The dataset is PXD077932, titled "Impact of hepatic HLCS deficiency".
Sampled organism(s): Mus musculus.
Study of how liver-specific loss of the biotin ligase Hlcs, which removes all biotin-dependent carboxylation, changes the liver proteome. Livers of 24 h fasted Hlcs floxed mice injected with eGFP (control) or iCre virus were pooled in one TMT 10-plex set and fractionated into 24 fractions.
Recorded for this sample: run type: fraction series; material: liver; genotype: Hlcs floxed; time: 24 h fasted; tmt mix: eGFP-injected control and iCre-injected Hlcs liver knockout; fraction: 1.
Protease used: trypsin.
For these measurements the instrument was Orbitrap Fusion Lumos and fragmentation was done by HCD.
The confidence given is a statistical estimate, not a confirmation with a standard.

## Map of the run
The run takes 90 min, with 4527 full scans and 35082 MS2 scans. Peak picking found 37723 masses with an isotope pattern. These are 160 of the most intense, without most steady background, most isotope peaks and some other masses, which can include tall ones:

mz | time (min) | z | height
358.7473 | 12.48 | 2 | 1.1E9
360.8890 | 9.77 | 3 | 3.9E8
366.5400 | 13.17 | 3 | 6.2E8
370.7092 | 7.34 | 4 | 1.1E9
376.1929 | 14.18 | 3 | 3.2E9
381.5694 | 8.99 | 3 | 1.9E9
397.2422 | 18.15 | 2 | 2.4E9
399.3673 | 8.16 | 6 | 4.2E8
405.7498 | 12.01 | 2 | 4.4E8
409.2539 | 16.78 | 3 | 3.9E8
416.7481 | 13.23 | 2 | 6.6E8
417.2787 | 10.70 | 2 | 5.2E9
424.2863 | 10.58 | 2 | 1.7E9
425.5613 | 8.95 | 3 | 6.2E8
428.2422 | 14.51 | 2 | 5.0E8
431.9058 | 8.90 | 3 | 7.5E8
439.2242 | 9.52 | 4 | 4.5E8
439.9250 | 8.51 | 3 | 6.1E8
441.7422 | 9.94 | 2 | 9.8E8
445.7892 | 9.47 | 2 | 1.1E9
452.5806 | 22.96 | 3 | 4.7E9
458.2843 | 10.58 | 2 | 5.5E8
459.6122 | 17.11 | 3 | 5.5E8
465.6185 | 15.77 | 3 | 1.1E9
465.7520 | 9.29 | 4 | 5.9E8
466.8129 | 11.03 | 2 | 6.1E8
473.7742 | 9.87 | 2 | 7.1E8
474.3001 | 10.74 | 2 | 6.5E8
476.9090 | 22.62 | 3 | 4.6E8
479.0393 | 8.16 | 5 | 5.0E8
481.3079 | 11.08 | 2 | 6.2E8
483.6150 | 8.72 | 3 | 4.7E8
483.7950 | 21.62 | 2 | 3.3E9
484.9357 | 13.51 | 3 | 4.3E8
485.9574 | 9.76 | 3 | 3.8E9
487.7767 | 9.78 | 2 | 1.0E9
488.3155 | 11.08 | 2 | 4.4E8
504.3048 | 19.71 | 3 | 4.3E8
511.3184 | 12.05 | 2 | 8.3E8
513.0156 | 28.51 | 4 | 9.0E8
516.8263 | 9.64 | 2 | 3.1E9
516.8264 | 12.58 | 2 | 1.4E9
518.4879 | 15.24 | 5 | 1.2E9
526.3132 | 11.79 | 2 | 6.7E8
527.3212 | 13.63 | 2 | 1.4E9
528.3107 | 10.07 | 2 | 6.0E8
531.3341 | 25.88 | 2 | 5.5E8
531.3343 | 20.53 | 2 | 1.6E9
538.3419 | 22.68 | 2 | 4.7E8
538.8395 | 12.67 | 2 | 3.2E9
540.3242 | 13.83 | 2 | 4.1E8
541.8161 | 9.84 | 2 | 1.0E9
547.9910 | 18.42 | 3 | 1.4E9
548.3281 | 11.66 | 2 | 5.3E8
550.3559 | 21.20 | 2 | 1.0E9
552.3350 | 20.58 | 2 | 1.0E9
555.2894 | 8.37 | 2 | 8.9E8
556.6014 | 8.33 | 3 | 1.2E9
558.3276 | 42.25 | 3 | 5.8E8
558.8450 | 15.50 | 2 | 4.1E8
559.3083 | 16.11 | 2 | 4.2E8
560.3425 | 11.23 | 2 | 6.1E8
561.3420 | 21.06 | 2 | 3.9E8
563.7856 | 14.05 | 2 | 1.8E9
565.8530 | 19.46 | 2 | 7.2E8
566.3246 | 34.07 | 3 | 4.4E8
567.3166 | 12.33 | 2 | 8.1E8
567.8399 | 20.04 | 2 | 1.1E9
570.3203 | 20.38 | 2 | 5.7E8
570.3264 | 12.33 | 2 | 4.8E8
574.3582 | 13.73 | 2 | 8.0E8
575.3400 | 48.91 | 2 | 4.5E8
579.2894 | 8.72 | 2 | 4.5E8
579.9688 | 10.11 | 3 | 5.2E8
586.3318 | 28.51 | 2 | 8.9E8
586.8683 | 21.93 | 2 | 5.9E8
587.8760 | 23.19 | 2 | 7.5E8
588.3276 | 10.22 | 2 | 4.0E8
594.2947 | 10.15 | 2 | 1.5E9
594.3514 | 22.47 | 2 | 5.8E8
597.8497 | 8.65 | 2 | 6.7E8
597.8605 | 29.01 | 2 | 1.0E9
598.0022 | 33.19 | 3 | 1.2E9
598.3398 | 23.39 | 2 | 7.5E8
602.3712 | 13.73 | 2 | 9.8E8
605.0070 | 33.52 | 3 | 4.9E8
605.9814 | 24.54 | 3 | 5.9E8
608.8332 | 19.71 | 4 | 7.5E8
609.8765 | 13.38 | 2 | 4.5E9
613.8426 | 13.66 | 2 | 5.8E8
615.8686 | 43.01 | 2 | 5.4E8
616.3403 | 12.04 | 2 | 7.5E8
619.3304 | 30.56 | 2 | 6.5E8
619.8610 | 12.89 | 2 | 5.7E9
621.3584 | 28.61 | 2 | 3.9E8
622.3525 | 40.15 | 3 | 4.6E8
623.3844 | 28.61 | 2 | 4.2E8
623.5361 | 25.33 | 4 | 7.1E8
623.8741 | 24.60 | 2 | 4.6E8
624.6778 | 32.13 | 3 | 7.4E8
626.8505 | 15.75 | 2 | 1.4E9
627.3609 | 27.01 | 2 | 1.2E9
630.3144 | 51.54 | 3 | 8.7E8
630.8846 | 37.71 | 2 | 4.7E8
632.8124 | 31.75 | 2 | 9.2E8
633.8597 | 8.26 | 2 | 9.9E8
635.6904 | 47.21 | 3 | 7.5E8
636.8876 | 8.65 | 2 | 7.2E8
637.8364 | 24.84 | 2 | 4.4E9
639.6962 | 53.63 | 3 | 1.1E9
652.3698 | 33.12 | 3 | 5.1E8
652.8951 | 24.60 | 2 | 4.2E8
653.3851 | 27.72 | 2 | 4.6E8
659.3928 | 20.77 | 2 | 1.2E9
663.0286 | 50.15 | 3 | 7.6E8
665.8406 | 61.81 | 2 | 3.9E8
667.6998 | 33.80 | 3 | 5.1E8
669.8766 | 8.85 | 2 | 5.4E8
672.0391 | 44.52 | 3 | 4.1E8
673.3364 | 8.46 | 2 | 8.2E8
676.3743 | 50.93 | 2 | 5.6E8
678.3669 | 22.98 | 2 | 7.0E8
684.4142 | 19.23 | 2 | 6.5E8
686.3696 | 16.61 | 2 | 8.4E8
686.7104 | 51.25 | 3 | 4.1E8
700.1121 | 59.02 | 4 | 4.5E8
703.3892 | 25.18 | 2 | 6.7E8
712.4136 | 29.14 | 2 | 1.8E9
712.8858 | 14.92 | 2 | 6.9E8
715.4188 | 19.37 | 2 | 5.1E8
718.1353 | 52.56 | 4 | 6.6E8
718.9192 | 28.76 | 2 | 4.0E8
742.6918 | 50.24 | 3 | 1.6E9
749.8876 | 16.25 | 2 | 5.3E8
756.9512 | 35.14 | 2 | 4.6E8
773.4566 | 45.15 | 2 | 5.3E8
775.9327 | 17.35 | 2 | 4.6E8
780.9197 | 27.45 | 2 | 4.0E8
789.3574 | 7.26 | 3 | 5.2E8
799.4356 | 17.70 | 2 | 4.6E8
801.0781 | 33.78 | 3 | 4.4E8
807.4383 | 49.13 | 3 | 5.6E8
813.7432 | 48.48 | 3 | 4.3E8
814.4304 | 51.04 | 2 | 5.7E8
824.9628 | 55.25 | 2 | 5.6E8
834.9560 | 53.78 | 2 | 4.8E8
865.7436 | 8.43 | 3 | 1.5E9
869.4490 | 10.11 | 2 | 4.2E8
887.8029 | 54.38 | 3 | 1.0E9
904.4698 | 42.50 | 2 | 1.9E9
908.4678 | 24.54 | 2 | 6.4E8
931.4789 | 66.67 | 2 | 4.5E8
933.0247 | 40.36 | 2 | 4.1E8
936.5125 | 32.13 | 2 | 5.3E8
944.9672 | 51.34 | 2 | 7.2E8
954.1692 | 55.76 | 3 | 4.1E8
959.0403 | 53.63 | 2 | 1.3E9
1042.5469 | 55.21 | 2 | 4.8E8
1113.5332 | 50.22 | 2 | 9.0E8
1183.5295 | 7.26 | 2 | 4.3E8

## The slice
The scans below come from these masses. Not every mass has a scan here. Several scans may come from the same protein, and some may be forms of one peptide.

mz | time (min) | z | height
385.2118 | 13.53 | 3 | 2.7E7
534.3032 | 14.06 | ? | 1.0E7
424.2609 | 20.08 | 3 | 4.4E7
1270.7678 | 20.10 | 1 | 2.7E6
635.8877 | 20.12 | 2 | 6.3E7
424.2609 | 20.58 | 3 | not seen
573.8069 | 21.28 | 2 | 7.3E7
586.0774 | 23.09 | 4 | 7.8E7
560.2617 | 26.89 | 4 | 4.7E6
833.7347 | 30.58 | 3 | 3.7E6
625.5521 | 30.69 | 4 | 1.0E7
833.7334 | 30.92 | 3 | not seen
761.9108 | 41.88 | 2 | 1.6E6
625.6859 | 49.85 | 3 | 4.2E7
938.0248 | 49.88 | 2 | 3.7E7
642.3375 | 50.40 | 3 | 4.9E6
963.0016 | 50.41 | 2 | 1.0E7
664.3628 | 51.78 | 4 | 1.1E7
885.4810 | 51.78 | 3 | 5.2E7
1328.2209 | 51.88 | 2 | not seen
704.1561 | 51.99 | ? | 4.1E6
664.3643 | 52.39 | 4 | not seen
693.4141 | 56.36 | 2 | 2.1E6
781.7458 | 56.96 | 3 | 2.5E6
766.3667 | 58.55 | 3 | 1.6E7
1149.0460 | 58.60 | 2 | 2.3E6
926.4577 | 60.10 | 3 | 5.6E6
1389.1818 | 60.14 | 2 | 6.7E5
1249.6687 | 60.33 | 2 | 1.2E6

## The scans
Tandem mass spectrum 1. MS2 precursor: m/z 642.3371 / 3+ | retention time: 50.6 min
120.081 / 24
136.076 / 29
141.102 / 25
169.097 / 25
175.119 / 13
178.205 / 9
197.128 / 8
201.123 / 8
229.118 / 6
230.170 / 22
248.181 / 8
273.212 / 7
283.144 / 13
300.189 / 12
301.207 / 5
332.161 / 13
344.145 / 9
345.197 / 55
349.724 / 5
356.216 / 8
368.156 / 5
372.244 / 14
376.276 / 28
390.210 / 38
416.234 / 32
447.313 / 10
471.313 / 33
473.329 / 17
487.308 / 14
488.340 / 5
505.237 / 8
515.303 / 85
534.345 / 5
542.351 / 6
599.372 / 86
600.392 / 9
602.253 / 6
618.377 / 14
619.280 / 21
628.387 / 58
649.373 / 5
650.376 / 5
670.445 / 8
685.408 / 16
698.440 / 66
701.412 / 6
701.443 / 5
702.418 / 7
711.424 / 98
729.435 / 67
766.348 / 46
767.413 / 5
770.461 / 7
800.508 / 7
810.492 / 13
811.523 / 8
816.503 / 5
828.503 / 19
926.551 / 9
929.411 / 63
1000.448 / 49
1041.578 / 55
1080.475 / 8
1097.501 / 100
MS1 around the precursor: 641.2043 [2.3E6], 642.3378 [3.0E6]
Peptide call: [TMT6plex]-N[Deamidated]AVITVPAYFNDSQR 0.99
Fragment ions: y9+ 1097.501 | b5-H2O+ 711.424 | b3+ 515.303 | b5+ 729.435 | y7+ 929.411 | b4+ 628.387 | b1+ 345.197 | y8+ 1000.448 | y6+ 766.348 | y3+ 390.210 | b2+ 416.234 | Imm-Y 136.076 | internal PA-CO 141.102 | internal PA 169.097 | Imm-F 120.081 | whole tag 230.170 | y5+ 619.280 | b6+ 828.503 | a3+ 487.308 | y1+ 175.119 | b6-H2O+ 810.492 | internal PAY 332.161 | a4+ 600.392 | y9-NH3+ 1080.475 | internal TV 201.123 | y4+ 505.237 | internal VP 197.128 | a6+ 800.508 | y5-NH3+ 602.253 | a5+ 701.443

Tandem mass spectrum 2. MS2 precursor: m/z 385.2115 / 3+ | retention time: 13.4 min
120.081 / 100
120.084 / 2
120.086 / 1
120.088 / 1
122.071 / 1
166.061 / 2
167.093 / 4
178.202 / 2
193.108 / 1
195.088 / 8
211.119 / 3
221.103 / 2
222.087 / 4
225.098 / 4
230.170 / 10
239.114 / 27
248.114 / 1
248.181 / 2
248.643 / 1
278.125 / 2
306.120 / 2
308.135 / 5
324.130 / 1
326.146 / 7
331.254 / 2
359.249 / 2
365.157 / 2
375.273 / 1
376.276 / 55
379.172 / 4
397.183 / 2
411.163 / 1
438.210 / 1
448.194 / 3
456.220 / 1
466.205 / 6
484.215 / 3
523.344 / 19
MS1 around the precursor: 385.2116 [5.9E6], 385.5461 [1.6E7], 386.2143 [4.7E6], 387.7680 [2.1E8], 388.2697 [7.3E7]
Peptide call: THSASFFK[TMT6plex] 0.99
Fragment ions: Imm-F 120.081 | y1+ 376.276 | b2+ 239.114 | y2+ 523.344 | whole tag 230.170 | b3+ 326.146 | b5-H2O+ 466.205 | b3-H2O+ 308.135 | internal HS 225.098 | b4-H2O+ 379.172 | a2+ 211.119 | b5+ 484.215 | b2-H2O+ 221.103 | b4+ 397.183 | y1-NH3+ 359.249 | a5+ 456.220

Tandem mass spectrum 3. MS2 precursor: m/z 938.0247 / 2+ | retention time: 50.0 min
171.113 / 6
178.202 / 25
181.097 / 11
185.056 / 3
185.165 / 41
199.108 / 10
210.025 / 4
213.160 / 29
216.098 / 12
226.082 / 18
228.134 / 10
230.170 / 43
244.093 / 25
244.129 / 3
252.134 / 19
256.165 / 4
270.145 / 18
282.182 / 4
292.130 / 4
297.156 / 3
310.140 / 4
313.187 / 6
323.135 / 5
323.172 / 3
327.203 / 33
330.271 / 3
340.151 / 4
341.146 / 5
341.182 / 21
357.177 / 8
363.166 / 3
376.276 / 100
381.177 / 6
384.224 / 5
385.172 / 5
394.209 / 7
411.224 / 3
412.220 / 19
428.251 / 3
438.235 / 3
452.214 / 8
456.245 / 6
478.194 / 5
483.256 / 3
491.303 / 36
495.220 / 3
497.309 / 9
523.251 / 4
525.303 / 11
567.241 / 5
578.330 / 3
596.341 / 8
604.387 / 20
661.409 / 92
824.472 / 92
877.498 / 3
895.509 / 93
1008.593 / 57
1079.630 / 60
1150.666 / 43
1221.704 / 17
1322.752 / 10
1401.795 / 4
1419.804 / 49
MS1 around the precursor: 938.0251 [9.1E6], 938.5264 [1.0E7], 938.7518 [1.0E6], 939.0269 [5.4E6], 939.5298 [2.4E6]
Peptide call: VINEPTAAALAYGLDK[TMT6plex] 0.99
Fragment ions: y1+ 376.276 | y6+ 895.509 | y4+ 661.409 | y5+ 824.472 | y8+ 1079.630 | y7+ 1008.593 | y12+ 1419.804 | whole tag 230.170 | y9+ 1150.666 | a2+ 185.165 | y2+ 491.303 | b3+ 327.203 | b2+ 213.160 | internal NE 244.093 | internal PTAA 341.182 | y3+ 604.387 | internal PTAAA 412.220 | internal PTA-H2O 252.134 | internal NE-H2O 226.082 | internal PTA 270.145 | y10+ 1221.704 | internal NE-CO 216.098 | internal PT-H2O 181.097 | internal PTAAAL 525.303 | internal IN 228.134 | internal PT 199.108 | y11+ 1322.752 | internal INE 357.177 | b4+ 456.245 | internal GL 171.113 | internal NEP-H2O 323.135 | internal NEP 341.146 | internal AAL 256.165 | y12-H2O+ 1401.795 | internal AYG 292.130 | a4+ 428.251 | y6-H2O+ 877.498 | internal TAA 244.129 | b4-H2O+ 438.235

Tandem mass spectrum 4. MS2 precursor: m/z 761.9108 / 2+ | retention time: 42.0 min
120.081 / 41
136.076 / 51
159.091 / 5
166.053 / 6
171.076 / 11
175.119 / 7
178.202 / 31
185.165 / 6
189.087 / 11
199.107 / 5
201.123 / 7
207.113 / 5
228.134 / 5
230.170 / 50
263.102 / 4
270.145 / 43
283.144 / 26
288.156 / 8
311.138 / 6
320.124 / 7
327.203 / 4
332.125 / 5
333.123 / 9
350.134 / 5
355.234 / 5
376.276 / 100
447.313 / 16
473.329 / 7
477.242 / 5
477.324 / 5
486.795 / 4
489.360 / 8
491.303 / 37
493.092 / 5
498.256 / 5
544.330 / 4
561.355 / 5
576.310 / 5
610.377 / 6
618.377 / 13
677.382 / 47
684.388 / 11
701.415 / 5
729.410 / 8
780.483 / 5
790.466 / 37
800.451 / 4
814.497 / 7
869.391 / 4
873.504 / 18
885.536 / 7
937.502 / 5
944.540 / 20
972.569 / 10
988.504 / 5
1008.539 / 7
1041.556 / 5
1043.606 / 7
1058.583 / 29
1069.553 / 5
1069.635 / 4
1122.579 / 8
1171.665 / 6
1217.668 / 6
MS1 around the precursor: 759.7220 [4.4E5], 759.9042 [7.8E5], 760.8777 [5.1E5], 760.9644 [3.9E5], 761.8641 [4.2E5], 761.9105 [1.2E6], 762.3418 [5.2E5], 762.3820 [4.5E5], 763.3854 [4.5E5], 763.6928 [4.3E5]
Peptide call: STVINAM[Oxidation]LWDK[TMT6plex] 0.99
Fragment ions: y1+ 376.276 | whole tag 230.170 | y3+ 677.382 | b3-H2O+ 270.145 | y2+ 491.303 | y4+ 790.466 | y7-CH4SO+ 1058.583 | y6-CH4SO+ 944.540 | y5-CH4SO+ 873.504 | b2-H2O+ 171.076 | b2+ 189.087 | internal NAM[Oxidation] 333.123 | b3+ 288.156 | y7+ 1122.579 | y6+ 1008.539 | y8-CH4SO+ 1171.665 | b5-NH3+ 498.256 | y5+ 937.502 | Imm-W 159.091 | internal VIN 327.203

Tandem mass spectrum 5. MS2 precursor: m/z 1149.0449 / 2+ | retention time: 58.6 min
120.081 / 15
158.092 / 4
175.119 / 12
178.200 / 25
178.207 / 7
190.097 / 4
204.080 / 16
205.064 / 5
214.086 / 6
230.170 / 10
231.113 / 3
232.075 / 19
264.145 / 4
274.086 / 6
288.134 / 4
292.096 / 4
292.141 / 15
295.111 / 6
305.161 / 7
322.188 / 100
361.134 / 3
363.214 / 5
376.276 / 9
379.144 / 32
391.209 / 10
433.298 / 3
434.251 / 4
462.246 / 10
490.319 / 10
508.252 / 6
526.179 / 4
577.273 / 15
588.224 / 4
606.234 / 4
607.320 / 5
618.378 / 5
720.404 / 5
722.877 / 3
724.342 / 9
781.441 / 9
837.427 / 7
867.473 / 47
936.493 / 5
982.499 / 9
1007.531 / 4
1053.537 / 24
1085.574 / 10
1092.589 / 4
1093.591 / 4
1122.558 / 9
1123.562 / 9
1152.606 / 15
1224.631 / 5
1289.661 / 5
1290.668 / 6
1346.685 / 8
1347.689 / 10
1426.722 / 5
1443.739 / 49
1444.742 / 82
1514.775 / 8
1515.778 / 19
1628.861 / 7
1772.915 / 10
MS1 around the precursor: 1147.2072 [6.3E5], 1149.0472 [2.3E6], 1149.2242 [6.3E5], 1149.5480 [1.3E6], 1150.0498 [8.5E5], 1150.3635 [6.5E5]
Peptide call: C[Carbamidomethyl]AFM[Oxidation]GSLAPGHVADFLVADFR 0.99
Fragment ions: y2+ 322.188 | y13+ iso1 1444.742 | y13+ 1443.739 | y7+ 867.473 | b3+ 379.144 | y9+ 1053.537 | b2+ 232.075 | a2+ 204.080 | internal PGH 292.141 | y10+ 1152.606 | Imm-F 120.081 | internal PGHVAD 577.273 | y1+ 175.119 | y12+ iso1 1347.689 | internal PGHVA 462.246 | internal PGHV 391.209 | y8+ 982.499 | y14+ 1514.775 | y12+ 1346.685 | y2-NH3+ 305.161 | y4+ 508.252 | y11+ iso1 1290.668 | internal FM[Oxidation] 295.111 | internal M[Oxidation]GS-H2O 274.086 | internal M[Oxidation]G 205.064 | y11+ 1289.661 | y13-NH3+ 1426.722 | y6+ 720.404 | y5+ 607.320 | internal M[Oxidation]GS 292.096 | b4+ 526.179 | b6-CH4SO+ 606.234 | y1-NH3+ 158.092 | b3-H2O+ 361.134

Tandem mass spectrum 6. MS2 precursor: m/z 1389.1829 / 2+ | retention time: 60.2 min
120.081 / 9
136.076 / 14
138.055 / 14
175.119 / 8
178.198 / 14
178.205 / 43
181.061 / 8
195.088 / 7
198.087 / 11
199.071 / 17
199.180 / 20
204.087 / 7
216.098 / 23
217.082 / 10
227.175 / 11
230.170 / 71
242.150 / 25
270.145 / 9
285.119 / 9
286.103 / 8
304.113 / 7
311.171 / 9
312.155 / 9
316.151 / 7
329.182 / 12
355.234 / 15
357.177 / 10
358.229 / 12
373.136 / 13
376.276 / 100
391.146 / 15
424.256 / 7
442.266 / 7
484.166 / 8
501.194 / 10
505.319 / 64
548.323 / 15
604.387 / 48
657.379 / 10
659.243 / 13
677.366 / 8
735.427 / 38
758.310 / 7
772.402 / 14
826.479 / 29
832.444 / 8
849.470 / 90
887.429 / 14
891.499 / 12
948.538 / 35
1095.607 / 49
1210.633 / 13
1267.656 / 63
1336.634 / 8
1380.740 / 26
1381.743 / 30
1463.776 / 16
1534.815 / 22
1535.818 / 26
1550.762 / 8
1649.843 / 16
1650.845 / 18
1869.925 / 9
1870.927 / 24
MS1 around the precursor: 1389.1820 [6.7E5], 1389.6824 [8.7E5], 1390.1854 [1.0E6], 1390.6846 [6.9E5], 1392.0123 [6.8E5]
Peptide call: ILQSSSEVGYDAM[Oxidation]LGDFVNMVEK[TMT6plex] 0.99
Fragment ions: y1+ 376.276 | y5+ 849.470 | whole tag 230.170 | y2+ 505.319 | y9+ 1267.656 | y7+ 1095.607 | y3+ 604.387 | y4+ 735.427 | y6+ 948.538 | y10+ iso1 1381.743 | y10+ 1380.740 | y12-CH4SO+ iso1 1535.818 | internal LQ 242.150 | internal QS 216.098 | y12-CH4SO+ 1534.815 | a2+ 199.180 | y13-CH4SO+ iso1 1650.845 | internal SE-H2O 199.071 | y13-CH4SO+ 1649.843 | y11-CH4SO+ 1463.776 | b3+ 355.234 | internal SSSE 391.146 | Imm-Y 136.076 | y8+ 1210.633 | internal LQS 329.182 | b2+ 227.175 | internal QS-H2O 198.087 | internal SE 217.082 | y15-CH4SO+ 1869.925 | internal LQS-H2O 311.171 | Imm-F 120.081 | y5-NH3+ 832.444 | internal SSE-H2O 286.103 | internal SSE 304.113 | b4+ 442.266 | b4-H2O+ 424.256 | internal SEV 316.151

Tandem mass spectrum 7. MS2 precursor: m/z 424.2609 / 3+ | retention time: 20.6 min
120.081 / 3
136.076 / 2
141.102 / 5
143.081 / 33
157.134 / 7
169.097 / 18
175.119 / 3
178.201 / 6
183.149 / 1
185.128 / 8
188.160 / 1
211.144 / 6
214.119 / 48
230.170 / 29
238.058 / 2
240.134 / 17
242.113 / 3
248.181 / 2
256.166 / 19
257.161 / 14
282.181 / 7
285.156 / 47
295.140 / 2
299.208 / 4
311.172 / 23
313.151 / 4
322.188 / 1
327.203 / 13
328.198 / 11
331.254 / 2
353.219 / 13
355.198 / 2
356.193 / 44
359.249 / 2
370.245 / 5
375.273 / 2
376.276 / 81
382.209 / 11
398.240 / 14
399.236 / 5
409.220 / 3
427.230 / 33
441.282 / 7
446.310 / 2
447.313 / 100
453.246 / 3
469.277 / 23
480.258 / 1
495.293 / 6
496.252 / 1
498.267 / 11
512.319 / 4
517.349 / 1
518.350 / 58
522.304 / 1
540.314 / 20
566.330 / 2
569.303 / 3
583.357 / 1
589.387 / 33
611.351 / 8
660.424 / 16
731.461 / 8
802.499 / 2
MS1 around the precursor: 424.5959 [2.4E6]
Peptide call: AAIAAAAAAAAAK[TMT6plex] 0.99
Fragment ions: y2+ 447.313 | y1+ 376.276 | y3+ 518.350 | internal AAA 214.119 | internal AAAA 285.156 | b2+ 143.081 | y4+ 589.387 | whole tag 230.170 | b6+ 469.277 | b7+ 540.314 | b3+ 256.166 | y5+ 660.424 | b5+ 398.240 | b4+ 327.203 | y6+ 731.461 | internal AI 185.128 | b8+ 611.351 | internal AI-CO 157.134 | a6+ 441.282 | a5+ 370.245 | a4+ 299.208 | a7+ 512.319 | y7+ 802.499 | y1-NH3+ 359.249 | b7-H2O+ 522.304 | a8+ 583.357

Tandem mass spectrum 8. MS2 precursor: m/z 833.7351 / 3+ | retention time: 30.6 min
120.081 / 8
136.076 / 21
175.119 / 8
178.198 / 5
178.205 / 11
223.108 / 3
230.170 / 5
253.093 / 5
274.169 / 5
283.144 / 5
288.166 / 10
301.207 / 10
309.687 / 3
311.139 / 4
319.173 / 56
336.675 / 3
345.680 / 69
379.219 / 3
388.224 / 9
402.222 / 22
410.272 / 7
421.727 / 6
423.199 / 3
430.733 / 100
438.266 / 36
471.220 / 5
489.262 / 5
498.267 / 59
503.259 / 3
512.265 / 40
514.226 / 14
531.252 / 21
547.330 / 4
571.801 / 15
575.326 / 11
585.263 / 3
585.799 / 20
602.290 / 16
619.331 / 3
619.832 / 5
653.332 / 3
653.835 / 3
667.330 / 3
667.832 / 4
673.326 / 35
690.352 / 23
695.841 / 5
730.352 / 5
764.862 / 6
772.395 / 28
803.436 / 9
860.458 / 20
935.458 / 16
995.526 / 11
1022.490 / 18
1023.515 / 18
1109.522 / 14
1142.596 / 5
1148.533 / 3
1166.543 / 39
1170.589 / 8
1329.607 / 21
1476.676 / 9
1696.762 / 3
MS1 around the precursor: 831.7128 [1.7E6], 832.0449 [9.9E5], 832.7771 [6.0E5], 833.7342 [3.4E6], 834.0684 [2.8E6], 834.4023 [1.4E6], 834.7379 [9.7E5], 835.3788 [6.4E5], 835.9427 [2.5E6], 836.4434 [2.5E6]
Peptide call: [TMT6plex]-AHHDLGYFYGSSYVAAPDGSR 0.99
Fragment ions: b6++ 430.733 | b4++ 345.680 | y3+ 319.173 | b7++ 512.265 | y12+ 1166.543 | b2+ 438.266 | y7+ 673.326 | y8+ 772.395 | b4+ 690.352 | b5++ 402.222 | y5+ 531.252 | Imm-Y 136.076 | y13+ 1329.607 | b8++ 585.799 | b6+ 860.458 | b7+ 1023.515 | y10+ 1022.490 | y6+ 602.290 | y9+ 935.458 | y5-NH3+ 514.226 | y11+ 1109.522 | a7+ 995.526 | b3+ 575.326 | b3++ 288.166 | b1+ 301.207 | b5+ 803.436 | y14+ 1476.676 | b8+ 1170.589 | Imm-F 120.081 | y1+ 175.119 | a2+ 410.272 | b6-H2O++ 421.727 | internal YF-CO 283.144 | internal HD 253.093 | whole tag 230.170 | b10++ 695.841 | a8+ 1142.596 | b11-H2O++ 730.352 | internal YF 311.139 | b9++ iso1 667.832 | a3+ 547.330 | b4-H2O++ 336.675 | y12-H2O+ 1148.533 | y6-NH3+ 585.263 | b9++ 667.330 | internal HDLG 423.199 | y16+ 1696.762 | b7-H2O++ 503.259

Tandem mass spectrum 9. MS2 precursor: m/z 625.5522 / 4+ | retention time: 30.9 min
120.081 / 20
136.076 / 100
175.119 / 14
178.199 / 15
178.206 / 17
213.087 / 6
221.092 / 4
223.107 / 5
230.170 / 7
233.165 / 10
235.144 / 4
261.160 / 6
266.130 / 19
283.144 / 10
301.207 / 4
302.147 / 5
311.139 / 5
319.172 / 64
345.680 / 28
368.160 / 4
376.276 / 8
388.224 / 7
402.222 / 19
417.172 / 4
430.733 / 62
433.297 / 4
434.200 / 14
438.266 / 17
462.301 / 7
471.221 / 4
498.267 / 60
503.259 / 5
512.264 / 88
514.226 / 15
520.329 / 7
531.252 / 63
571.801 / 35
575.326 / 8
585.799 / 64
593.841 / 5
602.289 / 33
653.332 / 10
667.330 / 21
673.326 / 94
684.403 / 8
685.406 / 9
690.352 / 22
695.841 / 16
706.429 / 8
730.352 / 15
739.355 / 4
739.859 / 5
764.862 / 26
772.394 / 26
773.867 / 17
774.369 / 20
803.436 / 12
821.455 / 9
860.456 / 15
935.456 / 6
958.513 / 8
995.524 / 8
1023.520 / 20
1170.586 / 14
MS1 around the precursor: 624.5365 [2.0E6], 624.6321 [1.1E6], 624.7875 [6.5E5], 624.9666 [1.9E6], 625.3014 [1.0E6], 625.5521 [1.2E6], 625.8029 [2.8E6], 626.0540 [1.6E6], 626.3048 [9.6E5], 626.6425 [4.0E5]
Same neutral mass as scan 8, in a different charge state and at about the same time. The peaks in common include that scan's b10++, y1+, y3+, y5+, y6+, y7+, y8+ and y9+.
Peptide call: [TMT6plex]-AHHDLGYFYGSSYVAAPDGSR 0.99
Fragment ions: Imm-Y 136.076 | y7+ 673.326 | b7++ 512.264 | b8++ 585.799 | y3+ 319.172 | y5+ 531.252 | b6++ 430.733 | y6+ 602.289 | b4++ 345.680 | y8+ 772.394 | b4+ 690.352 | b9++ 667.330 | Imm-F 120.081 | b12-H2O++ iso1 774.369 | b7+ 1023.520 | b5++ 402.222 | y5++ 266.130 | b12-H2O++ 773.867 | b2+ 438.266 | b10++ 695.841 | b6+ 860.456 | b11-H2O++ 730.352 | y5-NH3+ 514.226 | y1+ 175.119 | b8+ 1170.586 | y4+ 434.200 | b5+ 803.436 | internal YF-CO 283.144 | b3+ 575.326 | a7+ 995.524 | whole tag 230.170 | internal PD 213.087 | y9+ 935.456 | internal YF 311.139 | y3-NH3+ 302.147 | b11++ iso1 739.859 | b7-H2O++ 503.259 | y4-NH3+ 417.172 | b1+ 301.207 | b11++ 739.355 | internal GY 221.092 | internal GYF 368.160

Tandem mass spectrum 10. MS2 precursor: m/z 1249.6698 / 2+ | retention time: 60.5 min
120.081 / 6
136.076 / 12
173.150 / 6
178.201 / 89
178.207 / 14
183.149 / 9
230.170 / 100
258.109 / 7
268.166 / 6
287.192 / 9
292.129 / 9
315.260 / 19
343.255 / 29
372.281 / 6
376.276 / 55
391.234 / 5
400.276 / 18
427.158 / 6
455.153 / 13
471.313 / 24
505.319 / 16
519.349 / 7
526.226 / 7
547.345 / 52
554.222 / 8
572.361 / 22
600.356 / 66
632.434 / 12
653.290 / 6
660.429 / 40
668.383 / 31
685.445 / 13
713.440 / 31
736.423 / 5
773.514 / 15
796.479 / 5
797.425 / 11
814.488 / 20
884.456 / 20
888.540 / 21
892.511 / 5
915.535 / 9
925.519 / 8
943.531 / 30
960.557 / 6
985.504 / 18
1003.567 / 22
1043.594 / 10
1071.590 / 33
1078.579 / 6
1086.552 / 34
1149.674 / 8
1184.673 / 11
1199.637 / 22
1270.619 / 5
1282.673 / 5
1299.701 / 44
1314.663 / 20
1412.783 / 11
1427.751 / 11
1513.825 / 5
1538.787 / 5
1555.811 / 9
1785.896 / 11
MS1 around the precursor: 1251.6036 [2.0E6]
Peptide call: [TMT6plex]-IQEITEQLDITTSEYEK[TMT6plex] 0.99
Fragment ions: whole tag 230.170 | b3+ 600.356 | y1+ 376.276 | b9+ 1299.701 | y7+ 1086.552 | b7+ 1071.590 | b4+ 713.440 | y3+ 668.383 | b6+ 943.531 | b1+ 343.255 | b2+ 471.313 | y8+ 1199.637 | a3+ 572.361 | y5+ 884.456 | b5+ 814.488 | y9+ 1314.663 | a1+ 315.260 | y6+ 985.504 | y2+ 505.319 | a4+ 685.445 | Imm-Y 136.076 | b8+ 1184.673 | b10+ 1412.783 | y13+ 1785.896 | y10+ 1427.751 | y4+ 797.425 | a7+ 1043.594 | y11+ 1555.811 | a6+ 915.535 | b6-H2O+ 925.519 | internal QE 258.109 | b9-NH3+ 1282.673 | b5-H2O+ 796.479 | b11+ 1513.825 | y11-NH3+ 1538.787

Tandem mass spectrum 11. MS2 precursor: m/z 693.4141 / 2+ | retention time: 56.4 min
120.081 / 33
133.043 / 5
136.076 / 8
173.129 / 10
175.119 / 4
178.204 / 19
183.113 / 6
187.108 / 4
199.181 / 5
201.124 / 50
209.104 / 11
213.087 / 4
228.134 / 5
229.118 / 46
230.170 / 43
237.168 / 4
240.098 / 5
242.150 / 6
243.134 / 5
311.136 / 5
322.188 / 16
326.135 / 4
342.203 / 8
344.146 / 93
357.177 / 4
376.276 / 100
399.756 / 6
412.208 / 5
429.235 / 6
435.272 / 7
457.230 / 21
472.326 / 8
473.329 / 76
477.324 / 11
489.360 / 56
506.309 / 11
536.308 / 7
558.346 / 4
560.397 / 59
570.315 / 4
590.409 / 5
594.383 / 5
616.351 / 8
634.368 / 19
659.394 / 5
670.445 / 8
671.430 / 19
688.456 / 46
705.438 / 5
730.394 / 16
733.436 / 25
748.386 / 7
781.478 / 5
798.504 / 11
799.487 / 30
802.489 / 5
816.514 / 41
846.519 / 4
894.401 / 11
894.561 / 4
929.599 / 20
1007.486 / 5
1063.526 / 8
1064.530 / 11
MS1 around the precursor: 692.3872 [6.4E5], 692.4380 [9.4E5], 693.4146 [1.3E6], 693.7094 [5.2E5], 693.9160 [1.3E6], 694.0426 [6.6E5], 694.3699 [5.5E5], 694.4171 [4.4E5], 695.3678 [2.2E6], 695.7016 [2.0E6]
Peptide call: DLDLLQQALK[TMT6plex] 0.99
Fragment ions: y1+ 376.276 | b3+ 344.146 | y3+ 560.397 | y2+ 489.360 | a2+ 201.124 | b2+ 229.118 | y4+ 688.456 | whole tag 230.170 | y5+ 816.514 | y5-NH3+ 799.487 | b4+ 457.230 | y6+ 929.599 | y4-NH3+ 671.430 | internal LDL 342.203 | y4-H2O+ 670.445 | internal LQ 242.150 | a4+ 429.235 | b5+ 570.315 | b3-H2O+ 326.135

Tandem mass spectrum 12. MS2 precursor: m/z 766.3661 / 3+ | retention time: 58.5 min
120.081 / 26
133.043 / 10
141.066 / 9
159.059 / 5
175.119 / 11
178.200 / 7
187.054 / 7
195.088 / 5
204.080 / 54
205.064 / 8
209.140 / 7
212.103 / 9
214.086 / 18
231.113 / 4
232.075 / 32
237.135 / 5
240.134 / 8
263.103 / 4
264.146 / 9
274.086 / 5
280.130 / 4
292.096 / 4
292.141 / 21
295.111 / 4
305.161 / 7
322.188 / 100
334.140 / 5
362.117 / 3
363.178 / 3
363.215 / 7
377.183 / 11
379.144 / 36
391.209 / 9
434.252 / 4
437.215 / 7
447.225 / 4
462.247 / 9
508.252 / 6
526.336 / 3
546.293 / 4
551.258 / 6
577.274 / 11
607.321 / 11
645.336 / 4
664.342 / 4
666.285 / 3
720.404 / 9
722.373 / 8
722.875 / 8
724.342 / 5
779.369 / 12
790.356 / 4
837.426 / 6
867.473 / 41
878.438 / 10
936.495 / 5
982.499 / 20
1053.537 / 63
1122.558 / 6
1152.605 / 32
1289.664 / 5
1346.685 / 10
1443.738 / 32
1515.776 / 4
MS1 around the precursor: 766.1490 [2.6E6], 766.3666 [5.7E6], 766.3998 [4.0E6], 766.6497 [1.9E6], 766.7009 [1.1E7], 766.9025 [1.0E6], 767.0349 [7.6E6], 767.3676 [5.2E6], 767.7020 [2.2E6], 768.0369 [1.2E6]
The same neutral mass as scan 5, in a different charge state and at about the same time. Shared peaks include that scan's y6+, y7+, y8+, y9+, y10+, y11+, y12+ and y13+.
Peptide call: C[Carbamidomethyl]AFM[Oxidation]GSLAPGHVADFLVADFR 0.99
Fragment ions: y2+ 322.188 | y9+ 1053.537 | a2+ 204.080 | y7+ 867.473 | b3+ 379.144 | b2+ 232.075 | y10+ 1152.605 | y13+ 1443.738 | Imm-F 120.081 | internal PGH 292.141 | y8+ 982.499 | internal PGHVAD 577.274 | y1+ 175.119 | y5+ 607.321 | a1+ 133.043 | y12+ 1346.685 | y6+ 720.404 | internal PGHV 391.209 | internal PGHVA 462.247 | y13++ iso1 722.875 | y13++ 722.373 | internal M[Oxidation]G 205.064 | y3+ 437.215 | y2-NH3+ 305.161 | internal HV-CO 209.140 | y4+ 508.252 | internal GH 195.088 | internal HV 237.135 | internal M[Oxidation]GS-H2O 274.086 | y11+ 1289.664 | internal ADF 334.140 | y11++ 645.336 | internal ADFL 447.225 | b8-CH4SO+ 790.356 | internal DF 263.103 | internal FM[Oxidation] 295.111 | internal M[Oxidation]GS 292.096 | internal APGH 363.178

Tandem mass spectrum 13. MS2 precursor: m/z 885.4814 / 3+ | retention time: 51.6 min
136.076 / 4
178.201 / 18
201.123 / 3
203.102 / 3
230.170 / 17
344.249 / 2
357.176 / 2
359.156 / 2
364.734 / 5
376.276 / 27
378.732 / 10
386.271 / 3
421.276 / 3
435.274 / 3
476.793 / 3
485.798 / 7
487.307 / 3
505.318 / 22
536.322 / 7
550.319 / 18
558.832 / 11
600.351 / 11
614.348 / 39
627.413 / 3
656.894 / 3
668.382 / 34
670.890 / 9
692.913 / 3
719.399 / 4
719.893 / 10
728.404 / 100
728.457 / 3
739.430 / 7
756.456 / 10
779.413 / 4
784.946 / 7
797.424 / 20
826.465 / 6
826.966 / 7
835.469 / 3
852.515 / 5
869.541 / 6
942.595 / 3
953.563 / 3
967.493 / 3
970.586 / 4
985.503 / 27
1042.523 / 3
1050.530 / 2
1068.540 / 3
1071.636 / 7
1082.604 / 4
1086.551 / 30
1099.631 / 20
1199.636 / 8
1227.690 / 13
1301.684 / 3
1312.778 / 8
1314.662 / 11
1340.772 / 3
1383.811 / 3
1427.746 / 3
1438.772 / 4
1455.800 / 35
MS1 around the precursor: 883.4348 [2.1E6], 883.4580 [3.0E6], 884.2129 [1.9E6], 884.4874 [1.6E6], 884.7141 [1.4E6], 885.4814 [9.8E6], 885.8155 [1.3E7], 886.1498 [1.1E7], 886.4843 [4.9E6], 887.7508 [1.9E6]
Compared with scan 10, this peptide measures about 156.10 Da heavier. The peaks in common include that scan's y2+, y3+, y4+, y6+, y7+, y8+, y9+ and y10+. Shifted by that mass: scan 10's b2+ to 627.413 (b3+ here), b3+ to 756.456 (b4+ here), b4+ to 869.541 (b5+ here), b5+ to 970.586 (b6+ here), b6+ to 1099.631 (b7+ here).
Peptide call: [TMT6plex]-RIQEITEQLDITTSEYEK[TMT6plex] 0.99
Fragment ions: b10++ 728.404 | b8++ 614.348 | b10+ 1455.800 | y3+ 668.382 | y7+ 1086.551 | y1+ 376.276 | y6+ 985.503 | y2+ 505.318 | b7+ 1099.631 | y4+ 797.424 | b7++ 550.319 | whole tag 230.170 | b8+ 1227.690 | y9+ 1314.662 | b4++ 378.732 | b4+ 756.456 | b10-NH3++ 719.893 | b9++ 670.890 | a9+ 1312.778 | y8+ 1199.636 | b4-NH3+ 739.430 | b12-H2O++ iso1 826.966 | a7+ 1071.636 | b6++ 485.798 | b11++ 784.946 | b5+ 869.541 | b12-H2O++ 826.465 | b5-NH3+ 852.515 | b6+ 970.586 | b10-NH3+ 1438.772 | b7-NH3+ 1082.604 | Imm-Y 136.076 | y4-H2O+ 779.413 | b10-H2O++ 719.399 | b1+ 386.271 | y2-H2O+ 487.307 | y7-H2O+ 1068.540 | b6-NH3+ 953.563 | b6-H2O++ 476.793 | y6-H2O+ 967.493 | b3+ 627.413 | a4+ 728.457 | b12++ 835.469 | y10+ 1427.746 | b9+ 1340.772 | b5++ 435.274 | internal TT 203.102 | a6+ 942.595 | internal TEQ 359.156 | internal QLD 357.176

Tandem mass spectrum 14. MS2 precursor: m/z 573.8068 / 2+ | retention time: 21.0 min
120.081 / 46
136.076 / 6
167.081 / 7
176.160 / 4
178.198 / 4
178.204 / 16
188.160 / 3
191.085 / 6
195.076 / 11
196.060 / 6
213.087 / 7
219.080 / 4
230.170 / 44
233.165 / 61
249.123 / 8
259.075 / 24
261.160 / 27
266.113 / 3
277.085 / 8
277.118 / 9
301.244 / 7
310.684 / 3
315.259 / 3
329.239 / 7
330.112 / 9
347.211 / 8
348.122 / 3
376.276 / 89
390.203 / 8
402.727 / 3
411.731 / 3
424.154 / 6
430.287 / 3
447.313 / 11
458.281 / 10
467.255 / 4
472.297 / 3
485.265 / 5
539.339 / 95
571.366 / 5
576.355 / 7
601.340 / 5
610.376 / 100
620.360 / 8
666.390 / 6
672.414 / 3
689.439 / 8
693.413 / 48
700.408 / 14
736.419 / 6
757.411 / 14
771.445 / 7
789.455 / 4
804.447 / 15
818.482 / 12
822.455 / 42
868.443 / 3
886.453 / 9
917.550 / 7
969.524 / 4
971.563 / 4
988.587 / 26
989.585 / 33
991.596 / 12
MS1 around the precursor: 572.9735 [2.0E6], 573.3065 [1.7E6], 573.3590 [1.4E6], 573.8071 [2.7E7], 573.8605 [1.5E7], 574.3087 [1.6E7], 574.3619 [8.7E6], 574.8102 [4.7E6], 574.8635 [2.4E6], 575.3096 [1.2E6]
Peptide call: LFEM[Oxidation]AYK[TMT6plex] 0.99
Fragment ions: y3+ 610.376 | y2+ 539.339 | y1+ 376.276 | a2+ 233.165 | y4-CH4SO+ 693.413 | Imm-F 120.081 | whole tag 230.170 | y5-CH4SO+ 822.455 | b2+ 261.160 | internal EM[Oxidation]-H2O 259.075 | y4+ 757.411 | internal EM[Oxidation]A-H2O 330.112 | internal FE 277.118 | y5+ 886.453 | internal EM[Oxidation] 277.085 | internal FE-CO 249.123 | b3+ 390.203 | Imm-Y 136.076 | internal FEM[Oxidation] 424.154 | internal M[Oxidation]A-CO 191.085 | y6-CH4SO+ 969.524 | internal M[Oxidation]A 219.080 | y5-H2O+ 868.443 | internal EM[Oxidation]A 348.122

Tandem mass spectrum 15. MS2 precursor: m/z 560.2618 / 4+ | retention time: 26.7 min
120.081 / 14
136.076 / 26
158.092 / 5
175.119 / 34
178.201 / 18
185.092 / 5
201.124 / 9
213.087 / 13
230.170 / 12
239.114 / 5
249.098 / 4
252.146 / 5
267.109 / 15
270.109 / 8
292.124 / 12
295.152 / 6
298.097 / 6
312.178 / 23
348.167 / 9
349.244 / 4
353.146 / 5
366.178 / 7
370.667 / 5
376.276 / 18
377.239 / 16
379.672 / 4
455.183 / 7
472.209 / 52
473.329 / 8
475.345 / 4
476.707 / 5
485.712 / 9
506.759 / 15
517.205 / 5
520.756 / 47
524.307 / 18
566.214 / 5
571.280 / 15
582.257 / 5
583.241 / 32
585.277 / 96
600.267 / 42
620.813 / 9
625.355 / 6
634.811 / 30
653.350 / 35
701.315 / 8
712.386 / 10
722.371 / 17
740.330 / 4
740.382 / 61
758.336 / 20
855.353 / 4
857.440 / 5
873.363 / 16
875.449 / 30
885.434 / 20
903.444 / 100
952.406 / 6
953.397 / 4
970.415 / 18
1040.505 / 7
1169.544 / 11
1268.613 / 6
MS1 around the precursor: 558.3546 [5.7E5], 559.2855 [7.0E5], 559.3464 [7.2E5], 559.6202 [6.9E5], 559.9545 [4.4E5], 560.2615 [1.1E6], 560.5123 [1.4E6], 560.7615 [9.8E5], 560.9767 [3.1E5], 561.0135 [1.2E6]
Peptide call: [TMT6plex]-FFESYHEVPDGTQC[Carbamidomethyl]HR 0.99
Fragment ions: b5+ 903.444 | b7++ 585.277 | b4+ 740.382 | y3+ 472.209 | b6++ 520.756 | y4+ 600.267 | b3+ 653.350 | y1+ 175.119 | y4-NH3+ 583.241 | b8++ 634.811 | a5+ 875.449 | Imm-Y 136.076 | y2+ 312.178 | y6+ 758.336 | b5-H2O+ 885.434 | b2+ 524.307 | y8+ 970.415 | b4-H2O+ 722.371 | b1+ 377.239 | y7+ 873.363 | internal HE 267.109 | Imm-F 120.081 | internal PD 213.087 | whole tag 230.170 | y4-NH3++ 292.124 | b7+ 1169.544 | a4+ 712.386 | internal HEV-H2O 348.167 | y8++ 485.712 | y5+ 701.315 | internal PDG 270.109 | internal HEV 366.178 | y3-NH3+ 455.183 | b6+ 1040.505 | a3+ 625.355 | b8+ 1268.613 | internal C[Carbamidomethyl]H 298.097 | y8-H2O+ 952.406 | y2-NH3+ 295.152 | y8-H2O++ 476.707 | internal ESYH 517.205 | y1-NH3+ 158.092 | y6-H2O++ 370.667 | y4-H2O+ 582.257 | internal PD-CO 185.092 | internal HE-CO 239.114 | y6++ 379.672 | y8-NH3+ 953.397 | internal HE-H2O 249.098 | a1+ 349.244 | y7-H2O+ 855.353 | y6-H2O+ 740.330

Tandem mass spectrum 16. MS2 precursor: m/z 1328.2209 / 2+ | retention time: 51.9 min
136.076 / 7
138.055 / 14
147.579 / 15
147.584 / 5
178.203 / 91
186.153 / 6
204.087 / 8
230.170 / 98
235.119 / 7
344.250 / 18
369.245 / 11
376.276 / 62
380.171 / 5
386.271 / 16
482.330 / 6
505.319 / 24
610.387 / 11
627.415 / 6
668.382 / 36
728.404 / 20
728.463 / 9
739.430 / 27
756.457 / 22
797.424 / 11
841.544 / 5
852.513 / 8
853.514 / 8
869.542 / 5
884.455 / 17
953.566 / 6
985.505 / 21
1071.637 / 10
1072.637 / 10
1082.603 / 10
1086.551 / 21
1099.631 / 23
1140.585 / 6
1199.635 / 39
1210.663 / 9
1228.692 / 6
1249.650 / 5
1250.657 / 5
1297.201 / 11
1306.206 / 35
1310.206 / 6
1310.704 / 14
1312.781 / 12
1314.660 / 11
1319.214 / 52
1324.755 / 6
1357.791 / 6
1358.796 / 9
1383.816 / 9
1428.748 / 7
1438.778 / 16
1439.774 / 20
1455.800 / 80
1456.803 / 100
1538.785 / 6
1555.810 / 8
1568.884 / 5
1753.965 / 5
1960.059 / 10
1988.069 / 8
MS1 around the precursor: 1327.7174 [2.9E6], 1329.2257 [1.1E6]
Peptide call: [TMT6plex]-RIQEITEQLDITTSEYEK[TMT6plex] isolated at M+1 0.99
Fragment ions: b10+ iso1 1456.803 | whole tag 230.170 | b10+ 1455.800 | y1+ 376.276 | precursor-NH3++ 1319.214 | y8+ 1199.635 | y3+ 668.382 | b4-NH3+ 739.430 | y2+ 505.319 | b7+ 1099.631 | b4+ 756.457 | y7+ 1086.551 | y6+ 985.505 | b10-NH3+ iso1 1439.774 | b10++ 728.404 | y5+ 884.455 | b1+ 386.271 | b10-NH3+ 1438.778 | y4+ 797.424 | b3-NH3+ 610.387 | y9+ 1314.660 | b7-NH3+ 1082.603 | a7+ iso1 1072.637 | a7+ 1071.637 | b8-NH3+ 1210.663 | a4+ 728.463 | b5-NH3+ iso1 853.514 | b5-NH3+ 852.513 | y11+ 1555.810 | Imm-Y 136.076 | y11-NH3+ 1538.785 | b6-NH3+ 953.566 | b2-NH3+ 482.330 | b3+ 627.415 | b11+ 1568.884 | b13-NH3+ 1753.965 | b5+ 869.542 | a5+ 841.544

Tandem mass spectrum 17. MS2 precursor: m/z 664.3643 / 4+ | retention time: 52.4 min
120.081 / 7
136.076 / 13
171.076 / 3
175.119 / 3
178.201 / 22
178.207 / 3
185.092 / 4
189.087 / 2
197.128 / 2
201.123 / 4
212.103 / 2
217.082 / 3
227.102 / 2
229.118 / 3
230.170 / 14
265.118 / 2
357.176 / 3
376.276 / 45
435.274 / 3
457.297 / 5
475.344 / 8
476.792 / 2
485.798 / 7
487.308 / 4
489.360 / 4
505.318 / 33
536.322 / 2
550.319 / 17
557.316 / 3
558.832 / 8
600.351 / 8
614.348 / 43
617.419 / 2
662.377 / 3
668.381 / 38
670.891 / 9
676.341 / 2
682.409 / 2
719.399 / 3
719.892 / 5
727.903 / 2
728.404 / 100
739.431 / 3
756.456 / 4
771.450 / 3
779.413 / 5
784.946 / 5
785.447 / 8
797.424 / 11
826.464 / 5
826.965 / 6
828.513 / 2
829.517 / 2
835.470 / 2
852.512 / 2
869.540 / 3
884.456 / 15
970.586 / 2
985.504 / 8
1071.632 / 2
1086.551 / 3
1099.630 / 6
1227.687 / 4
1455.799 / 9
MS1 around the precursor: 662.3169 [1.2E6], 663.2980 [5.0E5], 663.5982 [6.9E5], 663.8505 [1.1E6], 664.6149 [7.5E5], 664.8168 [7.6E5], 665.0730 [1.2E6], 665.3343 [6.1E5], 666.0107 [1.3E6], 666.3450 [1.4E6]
Same neutral mass as scan 13, in a different charge state. The peaks in common include scan 13's b11++, b12++, y1+, y2+, y3+, y4+, y6+ and y7+.
Peptide call: [TMT6plex]-RIQEITEQLDITTSEYEK[TMT6plex] 0.99
Fragment ions: b10++ 728.404 | y1+ 376.276 | b8++ 614.348 | y3+ 668.381 | y2+ 505.318 | b7++ 550.319 | y5+ 884.456 | whole tag 230.170 | Imm-Y 136.076 | y4+ 797.424 | b10+ 1455.799 | b9++ 670.891 | y6+ 985.504 | b11++ iso1 785.447 | b6++ 485.798 | b7+ 1099.630 | b12-H2O++ iso1 826.965 | b10-NH3++ 719.892 | b11++ 784.946 | b12-H2O++ 826.464 | y4-H2O+ 779.413 | internal LD-CO 201.123 | b4+ 756.456 | b8+ 1227.687 | y2-H2O+ 487.308 | y7+ 1086.551 | internal SE 217.082 | internal TS-H2O 171.076 | internal LD 229.118 | b5+ 869.540 | internal QLD 357.176 | b9-NH3++ 662.377 | b5++ 435.274 | b4-NH3+ 739.431 | b10-H2O++ 719.399 | b6-H2O++ 476.792 | a7+ 1071.632 | b6+ 970.586 | b5-NH3+ 852.512 | internal TS 189.087 | b12++ 835.470

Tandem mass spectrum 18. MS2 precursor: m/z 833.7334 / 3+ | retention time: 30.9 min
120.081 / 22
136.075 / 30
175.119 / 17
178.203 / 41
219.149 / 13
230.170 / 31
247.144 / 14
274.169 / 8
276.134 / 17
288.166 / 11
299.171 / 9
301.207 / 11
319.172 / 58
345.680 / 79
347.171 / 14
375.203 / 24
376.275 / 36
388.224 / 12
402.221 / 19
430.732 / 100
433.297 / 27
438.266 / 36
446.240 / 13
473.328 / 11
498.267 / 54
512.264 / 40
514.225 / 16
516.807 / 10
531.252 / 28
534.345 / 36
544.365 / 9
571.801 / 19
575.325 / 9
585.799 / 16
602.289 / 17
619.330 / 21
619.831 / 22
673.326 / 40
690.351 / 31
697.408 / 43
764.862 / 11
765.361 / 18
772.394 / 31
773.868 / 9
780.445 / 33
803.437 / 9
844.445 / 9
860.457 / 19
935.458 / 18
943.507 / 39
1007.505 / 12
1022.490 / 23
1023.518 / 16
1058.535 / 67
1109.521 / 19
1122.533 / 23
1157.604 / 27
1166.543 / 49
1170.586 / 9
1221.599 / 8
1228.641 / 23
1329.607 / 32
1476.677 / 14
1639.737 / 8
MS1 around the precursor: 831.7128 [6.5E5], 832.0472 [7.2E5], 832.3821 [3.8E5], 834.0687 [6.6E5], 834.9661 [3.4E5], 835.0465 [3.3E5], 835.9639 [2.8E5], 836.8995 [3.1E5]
Same neutral mass as scan 9, in a different charge state and at about the same time. Shared peaks include that scan's b8++, y1+, y3+, y5+, y6+, y7+, y8+ and y9+.
Peptide call: [TMT6plex]-AHHDLGYFYGSSYVAAPDGSR 0.99
Fragment ions: b6++ 430.732 | b4++ 345.680 | y3+ 319.172 | y12+ 1166.543 | b7++ 512.264 | y7+ 673.326 | b2+ 438.266 | y13+ 1329.607 | y8+ 772.394 | b4+ 690.351 | whole tag 230.170 | Imm-Y 136.075 | y5+ 531.252 | y10+ 1022.490 | Imm-F 120.081 | b5++ 402.221 | y11+ 1109.521 | b6+ 860.457 | y9+ 935.458 | y6+ 602.289 | y1+ 175.119 | b7+ 1023.518 | y5-NH3+ 514.225 | b8++ 585.799 | y14+ 1476.677 | b3++ 288.166 | b1+ 301.207 | b8+ 1170.586 | b12-H2O++ 773.868 | b3+ 575.325 | b5+ 803.437 | y15+ 1639.737

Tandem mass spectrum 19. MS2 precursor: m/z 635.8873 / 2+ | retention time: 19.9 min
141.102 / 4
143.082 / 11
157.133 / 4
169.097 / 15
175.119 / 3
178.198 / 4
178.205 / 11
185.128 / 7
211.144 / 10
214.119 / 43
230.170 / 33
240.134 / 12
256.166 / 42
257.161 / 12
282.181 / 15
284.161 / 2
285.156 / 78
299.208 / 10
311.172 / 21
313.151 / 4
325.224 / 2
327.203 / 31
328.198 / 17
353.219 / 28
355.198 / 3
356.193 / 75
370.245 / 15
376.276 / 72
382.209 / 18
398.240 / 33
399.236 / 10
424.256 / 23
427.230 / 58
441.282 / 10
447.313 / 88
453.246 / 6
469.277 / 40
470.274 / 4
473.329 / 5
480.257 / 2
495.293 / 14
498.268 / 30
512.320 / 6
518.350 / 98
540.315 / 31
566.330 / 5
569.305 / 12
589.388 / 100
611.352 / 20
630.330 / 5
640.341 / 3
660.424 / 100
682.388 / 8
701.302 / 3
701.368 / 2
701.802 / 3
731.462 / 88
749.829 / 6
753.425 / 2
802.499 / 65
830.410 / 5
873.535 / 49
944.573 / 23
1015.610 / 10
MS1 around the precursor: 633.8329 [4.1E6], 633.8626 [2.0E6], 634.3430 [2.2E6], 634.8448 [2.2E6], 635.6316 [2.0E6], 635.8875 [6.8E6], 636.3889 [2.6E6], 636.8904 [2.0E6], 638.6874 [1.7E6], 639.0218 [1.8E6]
The same neutral mass as scan 7, at another charge. The peaks in common include that scan's b8+, y1+, y2+, y3+, y4+, y5+, y6+ and y7+.
Peptide call: AAIAAAAAAAAAK[TMT6plex] 0.99
Fragment ions: y4+ 589.388 | y5+ 660.424 | y3+ 518.350 | y2+ 447.313 | y6+ 731.462 | internal AAAA 285.156 | y1+ 376.276 | y7+ 802.499 | y8+ 873.535 | internal AAA 214.119 | b3+ 256.166 | b6+ 469.277 | whole tag 230.170 | b5+ 398.240 | b7+ 540.315 | b4+ 327.203 | y9+ 944.573 | b8+ 611.352 | a5+ 370.245 | b2+ 143.082 | a6+ 441.282 | a4+ 299.208 | y10+ 1015.610 | b9+ 682.388 | internal AI 185.128 | a7+ 512.320 | internal AI-CO 157.133 | b10+ 753.425

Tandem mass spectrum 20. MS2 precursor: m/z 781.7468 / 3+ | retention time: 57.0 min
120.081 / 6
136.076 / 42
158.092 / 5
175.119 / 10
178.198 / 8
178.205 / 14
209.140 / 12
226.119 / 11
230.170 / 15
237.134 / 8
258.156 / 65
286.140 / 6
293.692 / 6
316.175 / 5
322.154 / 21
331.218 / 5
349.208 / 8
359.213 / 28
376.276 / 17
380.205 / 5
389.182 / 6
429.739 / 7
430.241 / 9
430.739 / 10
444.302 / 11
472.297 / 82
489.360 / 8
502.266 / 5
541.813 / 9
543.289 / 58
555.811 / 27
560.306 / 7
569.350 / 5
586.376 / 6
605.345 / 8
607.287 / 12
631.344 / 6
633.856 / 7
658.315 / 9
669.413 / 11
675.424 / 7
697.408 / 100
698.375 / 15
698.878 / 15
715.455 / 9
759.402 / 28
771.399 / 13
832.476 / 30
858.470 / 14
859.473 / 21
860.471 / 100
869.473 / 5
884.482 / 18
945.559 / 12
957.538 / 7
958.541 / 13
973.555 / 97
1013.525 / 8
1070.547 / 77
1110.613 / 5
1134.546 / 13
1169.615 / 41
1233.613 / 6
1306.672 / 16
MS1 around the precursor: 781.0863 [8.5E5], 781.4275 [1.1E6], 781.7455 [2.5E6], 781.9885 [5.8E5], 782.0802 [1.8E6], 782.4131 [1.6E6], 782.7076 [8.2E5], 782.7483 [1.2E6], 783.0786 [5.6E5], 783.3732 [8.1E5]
Peptide call: [TMT6plex]-EIPQYLHVGEIIDGIDM[Oxidation]R 0.99
Fragment ions: b5+ 860.471 | b4+ 697.408 | b6+ 973.555 | b2+ 472.297 | y10-CH4SO+ 1070.547 | y2-CH4SO+ 258.156 | y5-CH4SO+ 543.289 | Imm-Y 136.076 | y11-CH4SO+ 1169.615 | a5+ 832.476 | b1+ 359.213 | b7++ 555.811 | y2+ 322.154 | y8-CH4SO+ 884.482 | y12-CH4SO+ 1306.672 | whole tag 230.170 | b10++ iso1 698.878 | b10++ 698.375 | y10+ 1134.546 | y7-CH4SO+ 771.399 | internal HV-CO 209.140 | a6+ 945.559 | y5+ 607.287 | internal PQ 226.119 | a4+ 669.413 | a2+ 444.302 | y1+ 175.119 | y6-CH4SO+ 658.315 | y9-CH4SO+ 1013.525 | b8++ 605.345 | internal HV 237.134 | b9++ 633.856 | internal VGE 286.140 | internal PQY 389.182 | y11+ 1233.613 | a1+ 331.218 | internal IPQY 502.266 | b3+ 569.350 | y1-NH3+ 158.092 | b7+ 1110.613

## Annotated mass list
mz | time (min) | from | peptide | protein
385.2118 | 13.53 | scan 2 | THSASFFK[TMT6plex] | Ddt
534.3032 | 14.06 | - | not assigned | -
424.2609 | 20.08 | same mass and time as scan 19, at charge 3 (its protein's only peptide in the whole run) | AAIAAAAAAAAAK[TMT6plex] | Rpl14 (rests on one peptide)
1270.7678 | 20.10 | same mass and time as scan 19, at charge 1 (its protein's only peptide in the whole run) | AAIAAAAAAAAAK[TMT6plex] | Rpl14 (rests on one peptide)
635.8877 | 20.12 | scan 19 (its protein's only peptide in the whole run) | AAIAAAAAAAAAK[TMT6plex] | Rpl14 (rests on one peptide)
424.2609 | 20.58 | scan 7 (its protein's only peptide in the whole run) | AAIAAAAAAAAAK[TMT6plex] | Rpl14 (rests on one peptide)
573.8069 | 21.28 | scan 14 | LFEM[Oxidation]AYK[TMT6plex] | Hspa9
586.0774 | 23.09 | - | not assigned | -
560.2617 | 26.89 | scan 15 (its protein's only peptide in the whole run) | [TMT6plex]-FFESYHEVPDGTQC[Carbamidomethyl]HR | Ndufa11 (rests on one peptide)
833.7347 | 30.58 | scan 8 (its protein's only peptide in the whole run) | [TMT6plex]-AHHDLGYFYGSSYVAAPDGSR | Upb1 (rests on one peptide)
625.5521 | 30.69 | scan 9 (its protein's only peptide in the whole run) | [TMT6plex]-AHHDLGYFYGSSYVAAPDGSR | Upb1 (rests on one peptide)
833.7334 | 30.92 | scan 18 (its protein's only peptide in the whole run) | [TMT6plex]-AHHDLGYFYGSSYVAAPDGSR | Upb1 (rests on one peptide)
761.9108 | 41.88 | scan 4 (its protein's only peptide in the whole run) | STVINAM[Oxidation]LWDK[TMT6plex] | Mfn2 (rests on one peptide)
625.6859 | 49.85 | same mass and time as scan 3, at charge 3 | VINEPTAAALAYGLDK[TMT6plex] | Hspa9
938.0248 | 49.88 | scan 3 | VINEPTAAALAYGLDK[TMT6plex] | Hspa9
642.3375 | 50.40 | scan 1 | [TMT6plex]-N[Deamidated]AVITVPAYFNDSQR | Hspa9 (or a close relative)
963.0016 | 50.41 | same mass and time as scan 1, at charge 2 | [TMT6plex]-N[Deamidated]AVITVPAYFNDSQR | Hspa9 (or a close relative)
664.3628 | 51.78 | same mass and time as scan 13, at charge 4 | [TMT6plex]-RIQEITEQLDITTSEYEK[TMT6plex] | Hspd1
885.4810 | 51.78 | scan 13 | [TMT6plex]-RIQEITEQLDITTSEYEK[TMT6plex] | Hspd1
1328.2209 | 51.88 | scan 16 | [TMT6plex]-RIQEITEQLDITTSEYEK[TMT6plex] isolated at M+1 | Hspd1
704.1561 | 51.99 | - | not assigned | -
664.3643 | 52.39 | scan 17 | [TMT6plex]-RIQEITEQLDITTSEYEK[TMT6plex] | Hspd1
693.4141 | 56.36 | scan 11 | DLDLLQQALK[TMT6plex] | Cemip2
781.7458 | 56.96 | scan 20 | [TMT6plex]-EIPQYLHVGEIIDGIDM[Oxidation]R | Cemip2
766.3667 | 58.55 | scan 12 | C[Carbamidomethyl]AFM[Oxidation]GSLAPGHVADFLVADFR | Khk
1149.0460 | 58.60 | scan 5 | C[Carbamidomethyl]AFM[Oxidation]GSLAPGHVADFLVADFR | Khk
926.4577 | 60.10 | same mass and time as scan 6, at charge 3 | ILQSSSEVGYDAM[Oxidation]LGDFVNMVEK[TMT6plex] | Hspd1
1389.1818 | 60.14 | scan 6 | ILQSSSEVGYDAM[Oxidation]LGDFVNMVEK[TMT6plex] | Hspd1
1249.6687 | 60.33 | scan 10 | [TMT6plex]-IQEITEQLDITTSEYEK[TMT6plex] | Hspd1

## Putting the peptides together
- Scans 1, 3 and 14: 3 peptides of Stress-70 protein, mitochondrial (Hspa9, P38647). These scans cover residues 188-202, 219-234 and 647-653 of its 679 residues. 1 of the peptides could also come from a close relative.
- Scans 6, 10, 13, 16 and 17: 3 peptides of 60 kDa heat shock protein, mitochondrial (Hspd1, P63038). These scans cover residues 370-387 and 494-516 of its 573 residues.
- Scans 11 and 20: 2 peptides of Cell surface hyaluronidase (Cemip2, Q5FWI3). These scans cover residues 465-482 and 1372-1381 of its 1383 residues.